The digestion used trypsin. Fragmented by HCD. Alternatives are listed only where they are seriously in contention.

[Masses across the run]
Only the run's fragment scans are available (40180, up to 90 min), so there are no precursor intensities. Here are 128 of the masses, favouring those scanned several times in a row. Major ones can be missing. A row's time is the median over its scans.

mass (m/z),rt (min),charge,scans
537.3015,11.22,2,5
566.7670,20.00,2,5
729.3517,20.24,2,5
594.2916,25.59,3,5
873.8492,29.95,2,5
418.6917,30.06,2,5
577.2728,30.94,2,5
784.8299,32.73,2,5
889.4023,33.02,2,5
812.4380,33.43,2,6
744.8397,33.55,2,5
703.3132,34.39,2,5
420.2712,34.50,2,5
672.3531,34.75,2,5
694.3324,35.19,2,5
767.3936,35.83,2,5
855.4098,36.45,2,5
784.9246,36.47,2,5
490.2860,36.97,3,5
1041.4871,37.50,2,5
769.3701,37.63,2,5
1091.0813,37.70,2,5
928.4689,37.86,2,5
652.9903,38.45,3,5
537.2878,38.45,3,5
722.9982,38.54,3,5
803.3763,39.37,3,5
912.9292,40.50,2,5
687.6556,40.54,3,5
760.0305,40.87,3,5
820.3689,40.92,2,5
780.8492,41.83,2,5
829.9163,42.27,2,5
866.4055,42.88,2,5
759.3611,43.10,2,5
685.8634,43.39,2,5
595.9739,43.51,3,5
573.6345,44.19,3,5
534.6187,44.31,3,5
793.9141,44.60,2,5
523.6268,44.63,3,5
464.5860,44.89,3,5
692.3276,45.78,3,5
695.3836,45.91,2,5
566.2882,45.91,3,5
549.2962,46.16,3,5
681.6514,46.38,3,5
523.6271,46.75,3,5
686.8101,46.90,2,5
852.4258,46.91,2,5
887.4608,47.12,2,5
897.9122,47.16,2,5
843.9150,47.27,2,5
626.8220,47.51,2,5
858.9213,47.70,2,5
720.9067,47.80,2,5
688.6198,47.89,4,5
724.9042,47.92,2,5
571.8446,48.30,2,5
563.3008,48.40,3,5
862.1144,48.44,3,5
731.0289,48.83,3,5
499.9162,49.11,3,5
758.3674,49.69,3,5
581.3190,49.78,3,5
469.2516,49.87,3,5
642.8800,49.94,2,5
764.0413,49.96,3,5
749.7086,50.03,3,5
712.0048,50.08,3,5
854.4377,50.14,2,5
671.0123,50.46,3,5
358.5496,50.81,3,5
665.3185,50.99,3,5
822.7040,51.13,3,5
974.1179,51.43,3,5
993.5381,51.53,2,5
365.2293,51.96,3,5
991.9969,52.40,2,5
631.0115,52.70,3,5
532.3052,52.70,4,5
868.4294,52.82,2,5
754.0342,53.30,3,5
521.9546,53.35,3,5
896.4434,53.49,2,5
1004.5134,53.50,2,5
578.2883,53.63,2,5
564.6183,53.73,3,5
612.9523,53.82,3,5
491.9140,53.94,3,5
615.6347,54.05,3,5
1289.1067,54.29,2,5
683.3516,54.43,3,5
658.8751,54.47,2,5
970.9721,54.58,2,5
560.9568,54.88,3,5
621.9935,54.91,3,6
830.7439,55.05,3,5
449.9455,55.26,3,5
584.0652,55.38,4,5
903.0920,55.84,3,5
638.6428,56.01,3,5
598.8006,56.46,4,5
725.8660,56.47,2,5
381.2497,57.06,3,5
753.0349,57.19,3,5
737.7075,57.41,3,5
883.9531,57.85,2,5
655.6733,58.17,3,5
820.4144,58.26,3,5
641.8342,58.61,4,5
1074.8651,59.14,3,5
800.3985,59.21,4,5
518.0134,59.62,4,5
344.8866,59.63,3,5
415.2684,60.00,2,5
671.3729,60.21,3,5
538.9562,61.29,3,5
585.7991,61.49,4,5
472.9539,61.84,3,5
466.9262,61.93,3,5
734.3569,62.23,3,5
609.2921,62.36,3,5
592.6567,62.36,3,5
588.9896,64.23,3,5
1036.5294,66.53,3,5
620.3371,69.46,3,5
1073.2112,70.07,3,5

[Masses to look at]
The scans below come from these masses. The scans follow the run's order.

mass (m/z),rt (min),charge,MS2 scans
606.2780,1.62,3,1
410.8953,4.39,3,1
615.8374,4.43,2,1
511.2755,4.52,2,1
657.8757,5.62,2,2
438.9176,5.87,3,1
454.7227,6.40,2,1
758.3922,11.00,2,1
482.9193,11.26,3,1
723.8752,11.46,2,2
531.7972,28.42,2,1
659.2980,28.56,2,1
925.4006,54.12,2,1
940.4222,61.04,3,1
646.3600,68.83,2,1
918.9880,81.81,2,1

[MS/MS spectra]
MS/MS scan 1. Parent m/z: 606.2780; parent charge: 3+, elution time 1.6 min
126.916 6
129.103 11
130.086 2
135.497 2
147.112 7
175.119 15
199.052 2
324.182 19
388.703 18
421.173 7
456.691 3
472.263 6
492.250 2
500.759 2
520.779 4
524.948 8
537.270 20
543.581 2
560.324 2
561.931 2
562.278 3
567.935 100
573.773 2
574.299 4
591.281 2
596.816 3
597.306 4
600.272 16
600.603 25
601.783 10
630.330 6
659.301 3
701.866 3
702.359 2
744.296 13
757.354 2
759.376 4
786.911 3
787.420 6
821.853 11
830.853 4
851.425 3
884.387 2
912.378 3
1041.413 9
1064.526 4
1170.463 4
Explained peaks:
175.12	y1 +R
560.32	y5
324.18	y6^2 +S
388.70	y7^2 +E
537.27	y10^2 +PAE
601.78	y11^2 +E
659.30	y12^2 +D
567.94	y17^3
744.30	b8
421.17	b9^2 +P
912.38	b10 +A
456.69	b10^2
1041.41	b11 +E
1170.46	b12 +E
821.85	b17^2
472.26	y4-17
630.33	y6-17
759.38	y7-17
757.35	y14-17^2
884.39	a10
600.27	prec-18^3
600.60	prec-17^3
Assignment: DGGGGRDEPAEESASARR (99%)

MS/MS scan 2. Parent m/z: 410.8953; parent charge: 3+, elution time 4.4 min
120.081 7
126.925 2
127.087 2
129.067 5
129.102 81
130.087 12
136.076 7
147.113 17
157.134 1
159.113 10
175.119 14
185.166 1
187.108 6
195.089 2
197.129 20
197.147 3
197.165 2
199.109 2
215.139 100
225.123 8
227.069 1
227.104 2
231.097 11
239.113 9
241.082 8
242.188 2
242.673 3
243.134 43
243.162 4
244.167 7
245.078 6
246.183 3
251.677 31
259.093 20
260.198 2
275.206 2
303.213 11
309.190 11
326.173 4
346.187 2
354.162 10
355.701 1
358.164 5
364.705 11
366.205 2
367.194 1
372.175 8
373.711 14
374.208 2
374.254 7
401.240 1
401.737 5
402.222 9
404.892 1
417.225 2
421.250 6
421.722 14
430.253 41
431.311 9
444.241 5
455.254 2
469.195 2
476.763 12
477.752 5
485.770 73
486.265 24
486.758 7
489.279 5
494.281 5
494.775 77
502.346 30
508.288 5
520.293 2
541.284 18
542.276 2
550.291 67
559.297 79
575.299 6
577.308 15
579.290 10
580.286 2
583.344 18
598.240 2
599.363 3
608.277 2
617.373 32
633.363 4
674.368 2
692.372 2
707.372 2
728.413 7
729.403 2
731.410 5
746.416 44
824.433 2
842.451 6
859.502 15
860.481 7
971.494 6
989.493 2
Explained peaks:
147.11	y1 +K
303.21	y2 +R
431.31	y3 +K
502.35	y4 +A
251.68	y4^2
617.37	y5 +D
309.19	y5^2
746.42	y6 +E
373.71	y6^2
859.50	y7 +L
430.25	y7^2
494.78	y8^2 +E
559.30	y9^2 +E
243.13	b2 +LE
372.18	b3 +E
129.10	y1-18
130.09	y1-17
243.16	y4-17^2
599.36	y5-18
364.71	y6-18^2
421.25	y7-18^2
485.77	y8-18^2
486.27	y8-17^2
550.29	y9-18^2
225.12	b2-18
215.14	a2
404.89	prec-18^3
231.10	internal-EE-28
241.08	internal-EE-18
245.08	internal-ED
259.09	internal-EE
358.16	internal-LED
Assignment: LEELEDAKRK (99%)

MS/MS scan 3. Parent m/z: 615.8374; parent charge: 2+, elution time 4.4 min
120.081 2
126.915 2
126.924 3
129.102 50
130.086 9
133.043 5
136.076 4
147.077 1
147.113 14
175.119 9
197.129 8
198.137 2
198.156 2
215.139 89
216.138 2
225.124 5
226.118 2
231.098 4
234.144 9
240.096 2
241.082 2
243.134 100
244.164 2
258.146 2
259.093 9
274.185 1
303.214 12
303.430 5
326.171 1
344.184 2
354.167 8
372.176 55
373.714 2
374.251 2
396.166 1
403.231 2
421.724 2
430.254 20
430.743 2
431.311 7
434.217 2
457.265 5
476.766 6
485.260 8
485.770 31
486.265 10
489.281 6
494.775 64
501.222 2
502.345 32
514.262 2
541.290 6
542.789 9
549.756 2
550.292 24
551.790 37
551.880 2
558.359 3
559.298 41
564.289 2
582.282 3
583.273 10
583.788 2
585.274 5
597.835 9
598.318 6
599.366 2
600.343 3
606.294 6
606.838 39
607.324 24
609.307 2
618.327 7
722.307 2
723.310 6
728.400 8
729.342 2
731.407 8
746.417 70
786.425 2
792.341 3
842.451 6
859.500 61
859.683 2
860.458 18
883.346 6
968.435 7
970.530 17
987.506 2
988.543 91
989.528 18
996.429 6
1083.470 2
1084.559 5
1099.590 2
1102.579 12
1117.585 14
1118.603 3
The same neutral mass as scan 2, in a different charge state and at about the same time. Shared peaks include scan 2's y3, y4, y6, y6^2, y7, y7^2, y8^2 and y9^2.
Explained peaks:
147.11	y1 +K
303.21	y2 +R
431.31	y3 +K
502.35	y4 +A
746.42	y6 +ED
373.71	y6^2
859.50	y7 +L
430.25	y7^2
988.54	y8 +E
494.78	y8^2
1117.59	y9 +E
559.30	y9^2
243.13	b2 +LE
372.18	b3 +E
485.26	b4 +L
1084.56	b9
542.79	b9^2
129.10	y1-18
130.09	y1-17
599.37	y5-18
600.34	y5-17
728.40	y6-18
970.53	y8-18
485.77	y8-18^2
486.27	y8-17^2
550.29	y9-18^2
225.12	b2-18
354.17	b3-18
215.14	a2
344.18	a3
457.27	a4
606.84	prec-18^2
607.32	prec-17^2
231.10	internal-EE-28
241.08	internal-EE-18
259.09	internal-EE
501.22	internal-EELE
Assignment: LEELEDAKRK (99%)

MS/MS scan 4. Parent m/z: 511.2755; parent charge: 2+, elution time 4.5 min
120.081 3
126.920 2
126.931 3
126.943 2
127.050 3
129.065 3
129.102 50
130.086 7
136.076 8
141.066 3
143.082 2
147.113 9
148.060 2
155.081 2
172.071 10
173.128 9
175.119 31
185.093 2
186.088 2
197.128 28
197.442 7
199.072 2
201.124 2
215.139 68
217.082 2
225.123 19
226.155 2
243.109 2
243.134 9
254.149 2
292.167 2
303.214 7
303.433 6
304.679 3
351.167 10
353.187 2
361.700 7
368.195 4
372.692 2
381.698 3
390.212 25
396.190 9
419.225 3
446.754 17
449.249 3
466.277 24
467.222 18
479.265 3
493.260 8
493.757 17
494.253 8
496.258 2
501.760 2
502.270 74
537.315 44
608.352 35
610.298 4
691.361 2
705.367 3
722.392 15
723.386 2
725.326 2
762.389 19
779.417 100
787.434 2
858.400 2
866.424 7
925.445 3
Explained peaks:
175.12	y1 +R
303.21	y2 +K
466.28	y3 +Y
537.32	y4 +A
608.35	y5 +A
304.68	y5^2
722.39	y6 +N
361.70	y6^2
779.42	y7 +G
390.21	y7^2
446.75	y8^2 +L
243.13	b2 +EL
449.25	y3-17
705.37	y6-17
353.19	y6-17^2
762.39	y7-17
381.70	y7-17^2
225.12	b2-18
396.19	b4-18
467.22	b5-18
215.14	a2
502.27	prec-18^2
143.08	internal-AA
172.07	internal-GN
186.09	internal-NA
243.11	internal-GNA
292.17	internal-YK
136.08	Y immonium
Assignment: ELGNAAYKR (99%)

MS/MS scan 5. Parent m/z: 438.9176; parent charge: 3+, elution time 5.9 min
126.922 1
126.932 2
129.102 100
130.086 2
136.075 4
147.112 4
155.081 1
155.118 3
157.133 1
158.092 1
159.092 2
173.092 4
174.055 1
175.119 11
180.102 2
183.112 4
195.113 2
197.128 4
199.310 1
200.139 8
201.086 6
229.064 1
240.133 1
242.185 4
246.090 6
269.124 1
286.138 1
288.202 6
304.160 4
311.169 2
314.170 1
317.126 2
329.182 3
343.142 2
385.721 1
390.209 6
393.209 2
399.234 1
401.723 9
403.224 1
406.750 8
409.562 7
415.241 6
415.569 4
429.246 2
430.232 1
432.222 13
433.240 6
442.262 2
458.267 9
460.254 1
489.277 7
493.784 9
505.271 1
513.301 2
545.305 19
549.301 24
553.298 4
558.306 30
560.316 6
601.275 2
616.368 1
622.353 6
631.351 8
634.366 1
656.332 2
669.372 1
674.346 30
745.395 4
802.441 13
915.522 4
Explained peaks:
175.12	y1 +R
304.16	y2 +E
432.22	y3 +Q
545.31	y4 +I
674.35	y5 +E
802.44	y6 +K
401.72	y6^2
915.52	y7 +L
458.27	y7^2
493.78	y8^2 +A
558.31	y9^2 +E
622.35	y10^2 +K
200.14	b2 +AK
329.18	b3 +E
513.30	b5 +AL
385.72	b7^2 +KE
442.26	b8^2 +I
158.09	y1-17
656.33	y5-18
393.21	y6-17^2
549.30	y9-18^2
183.11	b2-17
311.17	b3-18
433.24	prec-17^3
173.09	internal-EA-28
201.09	internal-EA
242.19	internal-LK
314.17	internal-EAL
Assignment: AKEALKEIQER (99%)

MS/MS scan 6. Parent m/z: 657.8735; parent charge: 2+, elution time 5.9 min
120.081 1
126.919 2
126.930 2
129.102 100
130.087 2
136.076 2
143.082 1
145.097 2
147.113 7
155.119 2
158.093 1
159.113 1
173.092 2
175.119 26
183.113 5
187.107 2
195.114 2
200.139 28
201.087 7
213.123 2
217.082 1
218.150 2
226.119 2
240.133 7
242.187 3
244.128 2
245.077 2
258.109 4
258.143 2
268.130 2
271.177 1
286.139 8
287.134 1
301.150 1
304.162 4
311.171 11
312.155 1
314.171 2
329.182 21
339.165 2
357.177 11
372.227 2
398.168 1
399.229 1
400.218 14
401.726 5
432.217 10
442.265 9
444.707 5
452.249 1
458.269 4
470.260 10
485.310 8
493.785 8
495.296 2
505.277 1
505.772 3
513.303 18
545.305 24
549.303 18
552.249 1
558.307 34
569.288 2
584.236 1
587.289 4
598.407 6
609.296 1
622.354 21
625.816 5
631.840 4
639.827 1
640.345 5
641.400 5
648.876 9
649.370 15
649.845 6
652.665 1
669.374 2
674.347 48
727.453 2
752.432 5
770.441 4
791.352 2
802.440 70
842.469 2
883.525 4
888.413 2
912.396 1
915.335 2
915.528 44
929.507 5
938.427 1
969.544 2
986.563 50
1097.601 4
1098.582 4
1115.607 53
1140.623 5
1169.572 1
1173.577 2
The same neutral mass as scan 5, at another charge and at about the same time. Shared peaks include scan 5's y5, y6, y6^2, y7, y7^2, y8^2, y9^2 and y10^2.
Explained peaks:
175.12	y1 +R
304.16	y2 +E
432.22	y3 +Q
545.31	y4 +I
674.35	y5 +E
802.44	y6 +K
401.73	y6^2
915.53	y7 +L
458.27	y7^2
986.56	y8 +A
493.79	y8^2
1115.61	y9 +E
558.31	y9^2
622.35	y10^2 +K
200.14	b2 +AK
329.18	b3 +E
400.22	b4 +A
513.30	b5 +L
641.40	b6 +K
770.44	b7 +E
883.53	b8 +I
442.27	b8^2
1140.62	b10 +QE
158.09	y1-17
287.13	y2-17
969.54	y8-17
1097.60	y9-18
1098.58	y9-17
549.30	y9-18^2
183.11	b2-17
311.17	b3-18
312.16	b3-17
495.30	b5-18
752.43	b7-18
372.23	a4
485.31	a5
173.09	internal-EA-28
201.09	internal-EA
240.13	internal-KE-18
242.19	internal-LK
258.11	internal-QE
258.14	internal-KE
314.17	internal-EAL
Assignment: AKEALKEIQER (99%)

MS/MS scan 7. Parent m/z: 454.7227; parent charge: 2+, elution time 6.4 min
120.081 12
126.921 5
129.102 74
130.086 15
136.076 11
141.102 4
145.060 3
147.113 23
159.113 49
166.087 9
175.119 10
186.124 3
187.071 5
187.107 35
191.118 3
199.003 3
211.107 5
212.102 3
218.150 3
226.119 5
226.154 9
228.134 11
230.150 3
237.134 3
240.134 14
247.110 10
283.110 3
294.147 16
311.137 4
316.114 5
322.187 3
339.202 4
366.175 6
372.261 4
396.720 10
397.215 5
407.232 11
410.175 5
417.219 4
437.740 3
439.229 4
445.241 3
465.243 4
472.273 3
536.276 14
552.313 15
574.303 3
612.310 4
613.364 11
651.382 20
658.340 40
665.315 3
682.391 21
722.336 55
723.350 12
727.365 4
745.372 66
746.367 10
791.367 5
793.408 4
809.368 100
Explained peaks:
147.11	y1 +K
294.15	y2 +M(ox)
407.23	y3 +L
536.28	y4 +E
665.32	y5 +E
722.34	y6 +G
809.37	y7 +S
187.11	b2 +VS
129.10	y1-18
130.09	y1-17
230.15	y2-64
472.27	y4-64
658.34	y6-64
745.37	y7-64
226.12	b3-18
159.11	a2
145.06	internal-SG
187.07	internal-GE
316.11	internal-GEE
Assignment: VSGEELM(ox)K (99%)

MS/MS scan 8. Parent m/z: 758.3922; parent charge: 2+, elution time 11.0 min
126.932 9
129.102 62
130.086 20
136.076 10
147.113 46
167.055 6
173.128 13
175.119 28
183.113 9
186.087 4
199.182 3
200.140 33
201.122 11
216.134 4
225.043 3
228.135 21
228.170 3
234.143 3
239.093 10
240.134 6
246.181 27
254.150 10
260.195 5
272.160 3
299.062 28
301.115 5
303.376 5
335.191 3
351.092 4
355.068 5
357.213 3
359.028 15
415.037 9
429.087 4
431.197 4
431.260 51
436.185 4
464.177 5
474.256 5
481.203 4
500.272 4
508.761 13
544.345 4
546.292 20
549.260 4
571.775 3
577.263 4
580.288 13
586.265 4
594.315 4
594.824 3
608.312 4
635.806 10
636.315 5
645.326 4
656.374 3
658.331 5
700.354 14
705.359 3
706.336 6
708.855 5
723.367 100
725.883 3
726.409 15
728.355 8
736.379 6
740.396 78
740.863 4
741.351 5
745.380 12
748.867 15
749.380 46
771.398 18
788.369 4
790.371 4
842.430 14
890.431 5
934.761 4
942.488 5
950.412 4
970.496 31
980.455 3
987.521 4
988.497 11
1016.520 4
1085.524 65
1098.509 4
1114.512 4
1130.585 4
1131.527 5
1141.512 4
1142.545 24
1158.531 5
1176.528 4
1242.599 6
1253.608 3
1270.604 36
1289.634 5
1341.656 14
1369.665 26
Explained peaks:
147.11	y1 +K
246.18	y2 +V
431.26	y4 +GQ
546.29	y5 +N(deam)
745.38	y8 +AGA
1016.52	y10 +RD
508.76	y10^2
1131.53	y11 +D
658.33	y13^2 +AI
708.86	y14^2 +T
201.12	b2 +VT
272.16	b3 +A
500.27	b5 +ID
656.37	b6 +R
771.40	b7 +D
842.43	b8 +A
970.50	b10 +GA
1085.52	b11 +N(deam)
1142.55	b12 +G
571.78	b12^2
1270.60	b13 +Q
635.81	b13^2
1369.67	b14 +V
129.10	y1-18
130.09	y1-17
228.17	y2-18
357.21	y3-17
728.36	y8-17
1114.51	y11-17
183.11	b2-18
254.15	b3-18
173.13	a2
1242.60	a13
749.38	prec-18^2
186.09	internal-GQ
200.14	internal-QV-28
228.14	internal-QV
301.12	internal-N(deam)GQ
Assignment: VTAIDRDAGAN(deam)GQVK (99%)

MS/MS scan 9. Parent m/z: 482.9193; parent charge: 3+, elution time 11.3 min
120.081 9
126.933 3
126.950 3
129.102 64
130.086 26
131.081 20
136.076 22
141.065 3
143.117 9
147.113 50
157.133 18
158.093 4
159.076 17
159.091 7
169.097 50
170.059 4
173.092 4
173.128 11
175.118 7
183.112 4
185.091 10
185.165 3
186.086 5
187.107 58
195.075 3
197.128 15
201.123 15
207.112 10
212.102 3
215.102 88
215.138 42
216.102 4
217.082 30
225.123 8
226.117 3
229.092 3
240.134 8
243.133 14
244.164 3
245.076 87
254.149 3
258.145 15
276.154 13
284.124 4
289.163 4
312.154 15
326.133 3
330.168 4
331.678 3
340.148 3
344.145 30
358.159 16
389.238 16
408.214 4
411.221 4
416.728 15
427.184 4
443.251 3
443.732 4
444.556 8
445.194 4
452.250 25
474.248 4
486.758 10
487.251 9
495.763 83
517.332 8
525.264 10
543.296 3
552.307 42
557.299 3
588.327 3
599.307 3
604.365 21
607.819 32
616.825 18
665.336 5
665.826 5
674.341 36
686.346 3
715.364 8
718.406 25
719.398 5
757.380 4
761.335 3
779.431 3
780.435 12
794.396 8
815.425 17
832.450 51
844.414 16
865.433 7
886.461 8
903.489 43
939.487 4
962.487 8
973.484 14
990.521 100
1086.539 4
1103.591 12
Explained peaks:
147.11	y1 +K
276.15	y2 +E
389.24	y3 +L
517.33	y4 +K
604.37	y5 +S
718.41	y6 +N
832.45	y7 +N
416.73	y7^2
903.49	y8 +A
452.25	y8^2
990.52	y9 +S
495.76	y9^2
1103.59	y10 +L
552.31	y10^2
616.83	y11^2 +E
674.34	y12^2 +D
215.10	b2 +VD
344.15	b3 +E
129.10	y1-18
130.09	y1-17
258.15	y2-18
815.43	y7-17
408.21	y7-17^2
886.46	y8-17
443.73	y8-17^2
973.48	y9-17
486.76	y9-18^2
487.25	y9-17^2
543.30	y10-18^2
607.82	y11-18^2
665.34	y12-18^2
665.83	y12-17^2
326.13	b3-18
187.11	a2
131.08	internal-SA-28
141.07	internal-SA-18
158.09	internal-AN-28
159.08	internal-SA
173.13	internal-LS-28
183.11	internal-LS-18
186.09	internal-AN
201.12	internal-LS
215.14	internal-EL-28
217.08	internal-DE-28
225.12	internal-EL-18
229.09	internal-NN
243.13	internal-EL
245.08	internal-DE
340.15	internal-DEL-18
358.16	internal-DEL
445.19	internal-DELS
Assignment: VDELSANNSKLEK (99%)

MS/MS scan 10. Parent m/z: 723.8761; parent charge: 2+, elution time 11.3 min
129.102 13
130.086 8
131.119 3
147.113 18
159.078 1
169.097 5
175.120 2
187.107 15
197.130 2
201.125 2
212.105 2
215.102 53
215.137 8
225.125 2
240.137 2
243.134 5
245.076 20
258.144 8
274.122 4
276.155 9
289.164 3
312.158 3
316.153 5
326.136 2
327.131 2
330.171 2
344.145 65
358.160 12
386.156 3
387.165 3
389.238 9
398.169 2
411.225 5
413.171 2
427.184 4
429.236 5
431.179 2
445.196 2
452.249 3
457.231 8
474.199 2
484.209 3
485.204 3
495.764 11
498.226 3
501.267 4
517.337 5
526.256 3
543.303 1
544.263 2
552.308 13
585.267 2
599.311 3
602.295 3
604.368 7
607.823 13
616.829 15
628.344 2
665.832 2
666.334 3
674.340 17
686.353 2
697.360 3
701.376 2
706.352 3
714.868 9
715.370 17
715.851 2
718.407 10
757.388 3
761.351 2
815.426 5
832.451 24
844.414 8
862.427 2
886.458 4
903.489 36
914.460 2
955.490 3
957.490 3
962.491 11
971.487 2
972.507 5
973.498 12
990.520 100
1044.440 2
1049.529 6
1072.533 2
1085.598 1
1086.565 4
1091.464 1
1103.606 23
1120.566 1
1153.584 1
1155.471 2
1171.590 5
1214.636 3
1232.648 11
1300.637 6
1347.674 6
The same neutral mass as scan 9, at another charge and at about the same time. Shared peaks include scan 9's y8, y8^2, y9, y9^2, y10, y10^2, y11^2 and y12^2.
Explained peaks:
147.11	y1 +K
276.16	y2 +E
389.24	y3 +L
517.34	y4 +K
604.37	y5 +S
718.41	y6 +N
832.45	y7 +N
903.49	y8 +A
452.25	y8^2
990.52	y9 +S
495.76	y9^2
1103.61	y10 +L
552.31	y10^2
1232.65	y11 +E
616.83	y11^2
1347.67	y12 +D
674.34	y12^2
215.10	b2 +VD
344.15	b3 +E
457.23	b4 +L
544.26	b5 +S
1171.59	b11
1300.64	b12 +E
129.10	y1-18
130.09	y1-17
258.14	y2-18
701.38	y6-17
815.43	y7-17
886.46	y8-17
972.51	y9-18
973.50	y9-17
1085.60	y10-18
543.30	y10-18^2
1214.64	y11-18
607.82	y11-18^2
665.83	y12-17^2
326.14	b3-18
526.26	b5-18
1153.58	b11-18
187.11	a2
316.15	a3
429.24	a4
714.87	prec-18^2
159.08	internal-SA
201.13	internal-LS
215.14	internal-EL-28
225.13	internal-EL-18
243.13	internal-EL
245.08	internal-DE
358.16	internal-DEL
387.17	internal-SANN
445.20	internal-DELS
666.33	y12-17^2 13C
Assignment: VDELSANNSKLEK (99%)

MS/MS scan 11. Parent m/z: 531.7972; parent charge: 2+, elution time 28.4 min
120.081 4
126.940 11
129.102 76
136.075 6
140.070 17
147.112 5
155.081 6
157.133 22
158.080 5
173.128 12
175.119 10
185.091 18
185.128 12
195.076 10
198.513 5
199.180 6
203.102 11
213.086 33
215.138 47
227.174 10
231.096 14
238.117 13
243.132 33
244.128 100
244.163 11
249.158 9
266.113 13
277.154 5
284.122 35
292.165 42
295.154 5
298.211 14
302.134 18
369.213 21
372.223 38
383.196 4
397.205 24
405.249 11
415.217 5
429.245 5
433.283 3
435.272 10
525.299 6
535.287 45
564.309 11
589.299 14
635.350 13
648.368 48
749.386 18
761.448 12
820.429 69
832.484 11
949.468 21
Explained peaks:
244.13	y3 +PGA
372.22	y4 +K
535.29	y5 +Y
648.37	y6 +L
761.45	y7 +L
832.48	y8 +A
231.10	b2 +ET
302.13	b3 +A
415.22	b4 +L
213.09	b2-18
284.12	b3-18
397.21	b4-18
203.10	a2
298.21	internal-ALL
405.25	internal-LYK
136.08	Y immonium
Assignment: ETALLYKPGA (99%)

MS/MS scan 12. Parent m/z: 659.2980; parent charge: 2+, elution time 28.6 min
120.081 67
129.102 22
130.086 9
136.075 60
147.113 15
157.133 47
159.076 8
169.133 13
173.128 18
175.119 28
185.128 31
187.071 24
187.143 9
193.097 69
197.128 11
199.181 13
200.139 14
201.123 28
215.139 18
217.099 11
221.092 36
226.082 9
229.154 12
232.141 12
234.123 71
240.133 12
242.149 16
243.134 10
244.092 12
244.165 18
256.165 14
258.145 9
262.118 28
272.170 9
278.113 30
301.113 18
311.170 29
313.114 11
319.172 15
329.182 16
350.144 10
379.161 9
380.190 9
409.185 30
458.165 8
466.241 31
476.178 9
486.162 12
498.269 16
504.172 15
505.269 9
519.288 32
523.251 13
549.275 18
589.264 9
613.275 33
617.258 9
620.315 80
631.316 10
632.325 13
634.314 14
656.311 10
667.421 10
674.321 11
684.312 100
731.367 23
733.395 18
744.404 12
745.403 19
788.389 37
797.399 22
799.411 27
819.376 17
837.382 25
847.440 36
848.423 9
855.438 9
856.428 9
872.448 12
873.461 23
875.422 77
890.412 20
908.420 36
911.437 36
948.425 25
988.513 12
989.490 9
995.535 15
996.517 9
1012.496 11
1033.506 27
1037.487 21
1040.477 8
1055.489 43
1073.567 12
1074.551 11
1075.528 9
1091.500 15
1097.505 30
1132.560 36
Explained peaks:
175.12	y1 +R
232.14	y2 +G
319.17	y3 +S
466.24	y4 +F
613.28	y5 +M(ox)
684.31	y6 +A
797.40	y7 +I
911.44	y8 +N
1040.48	y9 +E
1097.51	y10 +G
221.09	b2 +GY
278.11	b3 +G
549.28	y5-64
620.32	y6-64
733.40	y7-64
847.44	y8-64
1033.51	y10-64
504.17	b5-17
617.26	b6-17
193.10	a2
301.11	internal-GEN
120.08	F immonium
136.08	Y immonium
Assignment: GYGENIAM(ox)FSGR (99%)

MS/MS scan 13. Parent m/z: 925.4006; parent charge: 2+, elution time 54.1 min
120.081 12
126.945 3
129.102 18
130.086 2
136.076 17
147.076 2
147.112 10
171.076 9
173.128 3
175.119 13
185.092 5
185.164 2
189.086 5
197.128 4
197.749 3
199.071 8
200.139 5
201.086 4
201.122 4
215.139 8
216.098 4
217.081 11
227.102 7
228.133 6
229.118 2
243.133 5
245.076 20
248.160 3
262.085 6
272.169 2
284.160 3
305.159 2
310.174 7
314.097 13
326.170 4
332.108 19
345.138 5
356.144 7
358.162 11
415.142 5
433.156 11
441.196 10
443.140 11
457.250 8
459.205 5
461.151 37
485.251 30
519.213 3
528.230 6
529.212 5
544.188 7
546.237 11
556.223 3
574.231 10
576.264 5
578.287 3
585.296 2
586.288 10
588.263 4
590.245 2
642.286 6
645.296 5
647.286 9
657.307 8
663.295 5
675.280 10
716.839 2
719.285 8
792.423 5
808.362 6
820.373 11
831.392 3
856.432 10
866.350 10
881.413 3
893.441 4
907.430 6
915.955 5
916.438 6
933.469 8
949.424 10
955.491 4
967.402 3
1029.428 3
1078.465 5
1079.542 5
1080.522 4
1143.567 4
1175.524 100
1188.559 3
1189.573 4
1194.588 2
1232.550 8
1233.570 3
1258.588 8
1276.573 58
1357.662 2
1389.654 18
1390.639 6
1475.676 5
Explained peaks:
147.11	y1 +K
310.17	y2 +Y
457.25	y3 +F
586.29	y4 +E
820.37	y6 +YA
949.42	y7 +E
1078.47	y8 +E
1175.52	y9 +P
588.26	y9^2
1276.57	y10 +T
1389.65	y11 +I
217.08	b2 +N(deam)T
332.11	b3 +D
461.15	b4 +E
574.23	b5 +I
675.28	b6 +T
129.10	y1-18
130.09	y1-17
808.36	y13-18^2
199.07	b2-18
314.10	b3-18
443.14	b4-18
556.22	b5-18
189.09	a2
433.16	a4
546.24	a5
647.29	a6
197.13	internal-IT-18
201.09	internal-AE
215.14	internal-IT
227.10	internal-PE
243.13	internal-EI
245.08	internal-DE
356.14	internal-PEE
358.16	internal-DEI
459.21	internal-TDEI
590.25	internal-PEEYA
719.29	internal-PEEYAE
120.08	F immonium
136.08	Y immonium
Assignment: N(deam)TDEITPEEYAEFYK (99%)

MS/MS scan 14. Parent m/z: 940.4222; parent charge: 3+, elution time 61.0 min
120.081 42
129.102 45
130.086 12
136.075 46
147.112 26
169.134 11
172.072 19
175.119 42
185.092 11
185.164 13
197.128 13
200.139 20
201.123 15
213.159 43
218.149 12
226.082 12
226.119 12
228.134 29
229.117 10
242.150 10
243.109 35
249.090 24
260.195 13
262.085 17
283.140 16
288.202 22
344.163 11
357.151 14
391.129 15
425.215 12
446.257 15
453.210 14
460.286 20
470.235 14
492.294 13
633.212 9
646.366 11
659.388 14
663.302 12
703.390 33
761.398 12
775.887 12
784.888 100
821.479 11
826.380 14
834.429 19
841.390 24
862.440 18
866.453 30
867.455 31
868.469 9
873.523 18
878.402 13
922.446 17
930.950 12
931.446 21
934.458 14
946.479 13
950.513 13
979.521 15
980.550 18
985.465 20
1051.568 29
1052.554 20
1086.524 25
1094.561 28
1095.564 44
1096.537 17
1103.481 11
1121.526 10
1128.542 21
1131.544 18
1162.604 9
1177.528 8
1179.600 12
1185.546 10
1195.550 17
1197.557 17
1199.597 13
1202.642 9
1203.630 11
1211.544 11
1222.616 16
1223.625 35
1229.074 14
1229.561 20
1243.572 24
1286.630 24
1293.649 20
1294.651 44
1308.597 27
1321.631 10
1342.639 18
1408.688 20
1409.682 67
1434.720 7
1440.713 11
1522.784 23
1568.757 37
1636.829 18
Explained peaks:
175.12	y1 +R
288.20	y2 +I
646.37	y5 +C(cam)VV
761.40	y6 +D
862.44	y7 +T
1195.55	y10 +GEM(ox)
1096.54	b10
1243.57	b11 +F
1131.54	y10-64
1177.53	y10-18
120.08	F immonium
136.08	Y immonium
Assignment: STSDEALKTYFESYGEM(ox)TDC(cam)VVIR selected as M+2 (70%)

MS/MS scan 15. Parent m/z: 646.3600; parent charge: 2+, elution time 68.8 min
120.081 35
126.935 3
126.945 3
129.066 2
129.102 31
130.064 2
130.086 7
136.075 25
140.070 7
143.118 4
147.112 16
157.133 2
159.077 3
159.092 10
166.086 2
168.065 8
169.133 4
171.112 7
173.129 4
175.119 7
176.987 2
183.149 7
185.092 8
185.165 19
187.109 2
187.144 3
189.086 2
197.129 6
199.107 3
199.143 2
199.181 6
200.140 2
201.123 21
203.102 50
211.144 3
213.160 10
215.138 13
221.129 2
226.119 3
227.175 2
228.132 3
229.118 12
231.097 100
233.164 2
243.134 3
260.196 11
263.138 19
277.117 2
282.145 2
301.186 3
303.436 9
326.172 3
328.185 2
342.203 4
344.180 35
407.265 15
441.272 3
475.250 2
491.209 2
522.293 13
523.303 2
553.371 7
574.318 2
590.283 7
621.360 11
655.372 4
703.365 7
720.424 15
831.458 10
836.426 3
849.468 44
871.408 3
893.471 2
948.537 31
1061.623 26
Explained peaks:
147.11	y1 +K
260.20	y2 +L
407.27	y3 +F
522.29	y4 +D
621.36	y5 +V
720.42	y6 +V
849.47	y7 +E
948.54	y8 +V
1061.62	y9 +L
231.10	b2 +TE
344.18	b3 +L
129.10	y1-18
130.09	y1-17
831.46	y7-18
326.17	b3-18
203.10	a2
185.17	internal-LV-28
199.14	internal-VV
201.12	internal-VE-28
213.16	internal-LV
215.14	internal-EL-28
229.12	internal-VE
243.13	internal-EL
328.19	internal-VEV
342.20	internal-ELV
441.27	internal-LVEV
475.25	internal-VDFL
120.08	F immonium
Assignment: TELVEVVDFLK (99%)

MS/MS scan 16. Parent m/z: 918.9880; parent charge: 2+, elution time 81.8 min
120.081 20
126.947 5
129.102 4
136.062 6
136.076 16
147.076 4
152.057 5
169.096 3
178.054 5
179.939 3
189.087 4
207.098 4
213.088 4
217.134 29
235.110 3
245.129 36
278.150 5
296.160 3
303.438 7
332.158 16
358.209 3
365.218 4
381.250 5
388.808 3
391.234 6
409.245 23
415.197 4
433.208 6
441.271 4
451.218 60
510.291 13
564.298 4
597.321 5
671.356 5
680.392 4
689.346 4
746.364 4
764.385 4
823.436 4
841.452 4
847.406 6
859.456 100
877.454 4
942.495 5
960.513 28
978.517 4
Explained peaks:
207.10	y2 +ST
451.22	y4 +PF
564.30	y5 +L
859.46	y8 +PPT
960.51	y9 +T
764.39	b7
877.45	b8 +L
978.52	b9 +T
189.09	y2-18
433.21	y4-18
841.45	y8-18
942.50	y9-18
245.13	b2-18
689.35	b6-18
746.36	b7-18
235.11	internal-FS
278.15	internal-TPP-18
296.16	internal-TPP
332.16	internal-PFS
409.25	internal-LTPP
120.08	F immonium
136.08	Y immonium
Assignment: YVTETLGLTPPTLPFST (90%)

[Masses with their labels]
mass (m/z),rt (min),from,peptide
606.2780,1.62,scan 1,DGGGGRDEPAEESASARR
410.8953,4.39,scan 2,LEELEDAKRK
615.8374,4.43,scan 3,LEELEDAKRK
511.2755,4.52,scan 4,ELGNAAYKR
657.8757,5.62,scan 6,AKEALKEIQER
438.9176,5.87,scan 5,AKEALKEIQER
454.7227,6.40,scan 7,VSGEELM(ox)K
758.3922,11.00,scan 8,VTAIDRDAGAN(deam)GQVK
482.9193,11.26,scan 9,VDELSANNSKLEK
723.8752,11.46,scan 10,VDELSANNSKLEK
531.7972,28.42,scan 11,ETALLYKPGA
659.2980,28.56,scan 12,GYGENIAM(ox)FSGR
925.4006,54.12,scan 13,N(deam)TDEITPEEYAEFYK
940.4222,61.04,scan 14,STSDEALKTYFESYGEM(ox)TDC(cam)VVIR selected as M+2 (uncertain)
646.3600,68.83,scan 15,TELVEVVDFLK
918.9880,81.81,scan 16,YVTETLGLTPPTLPFST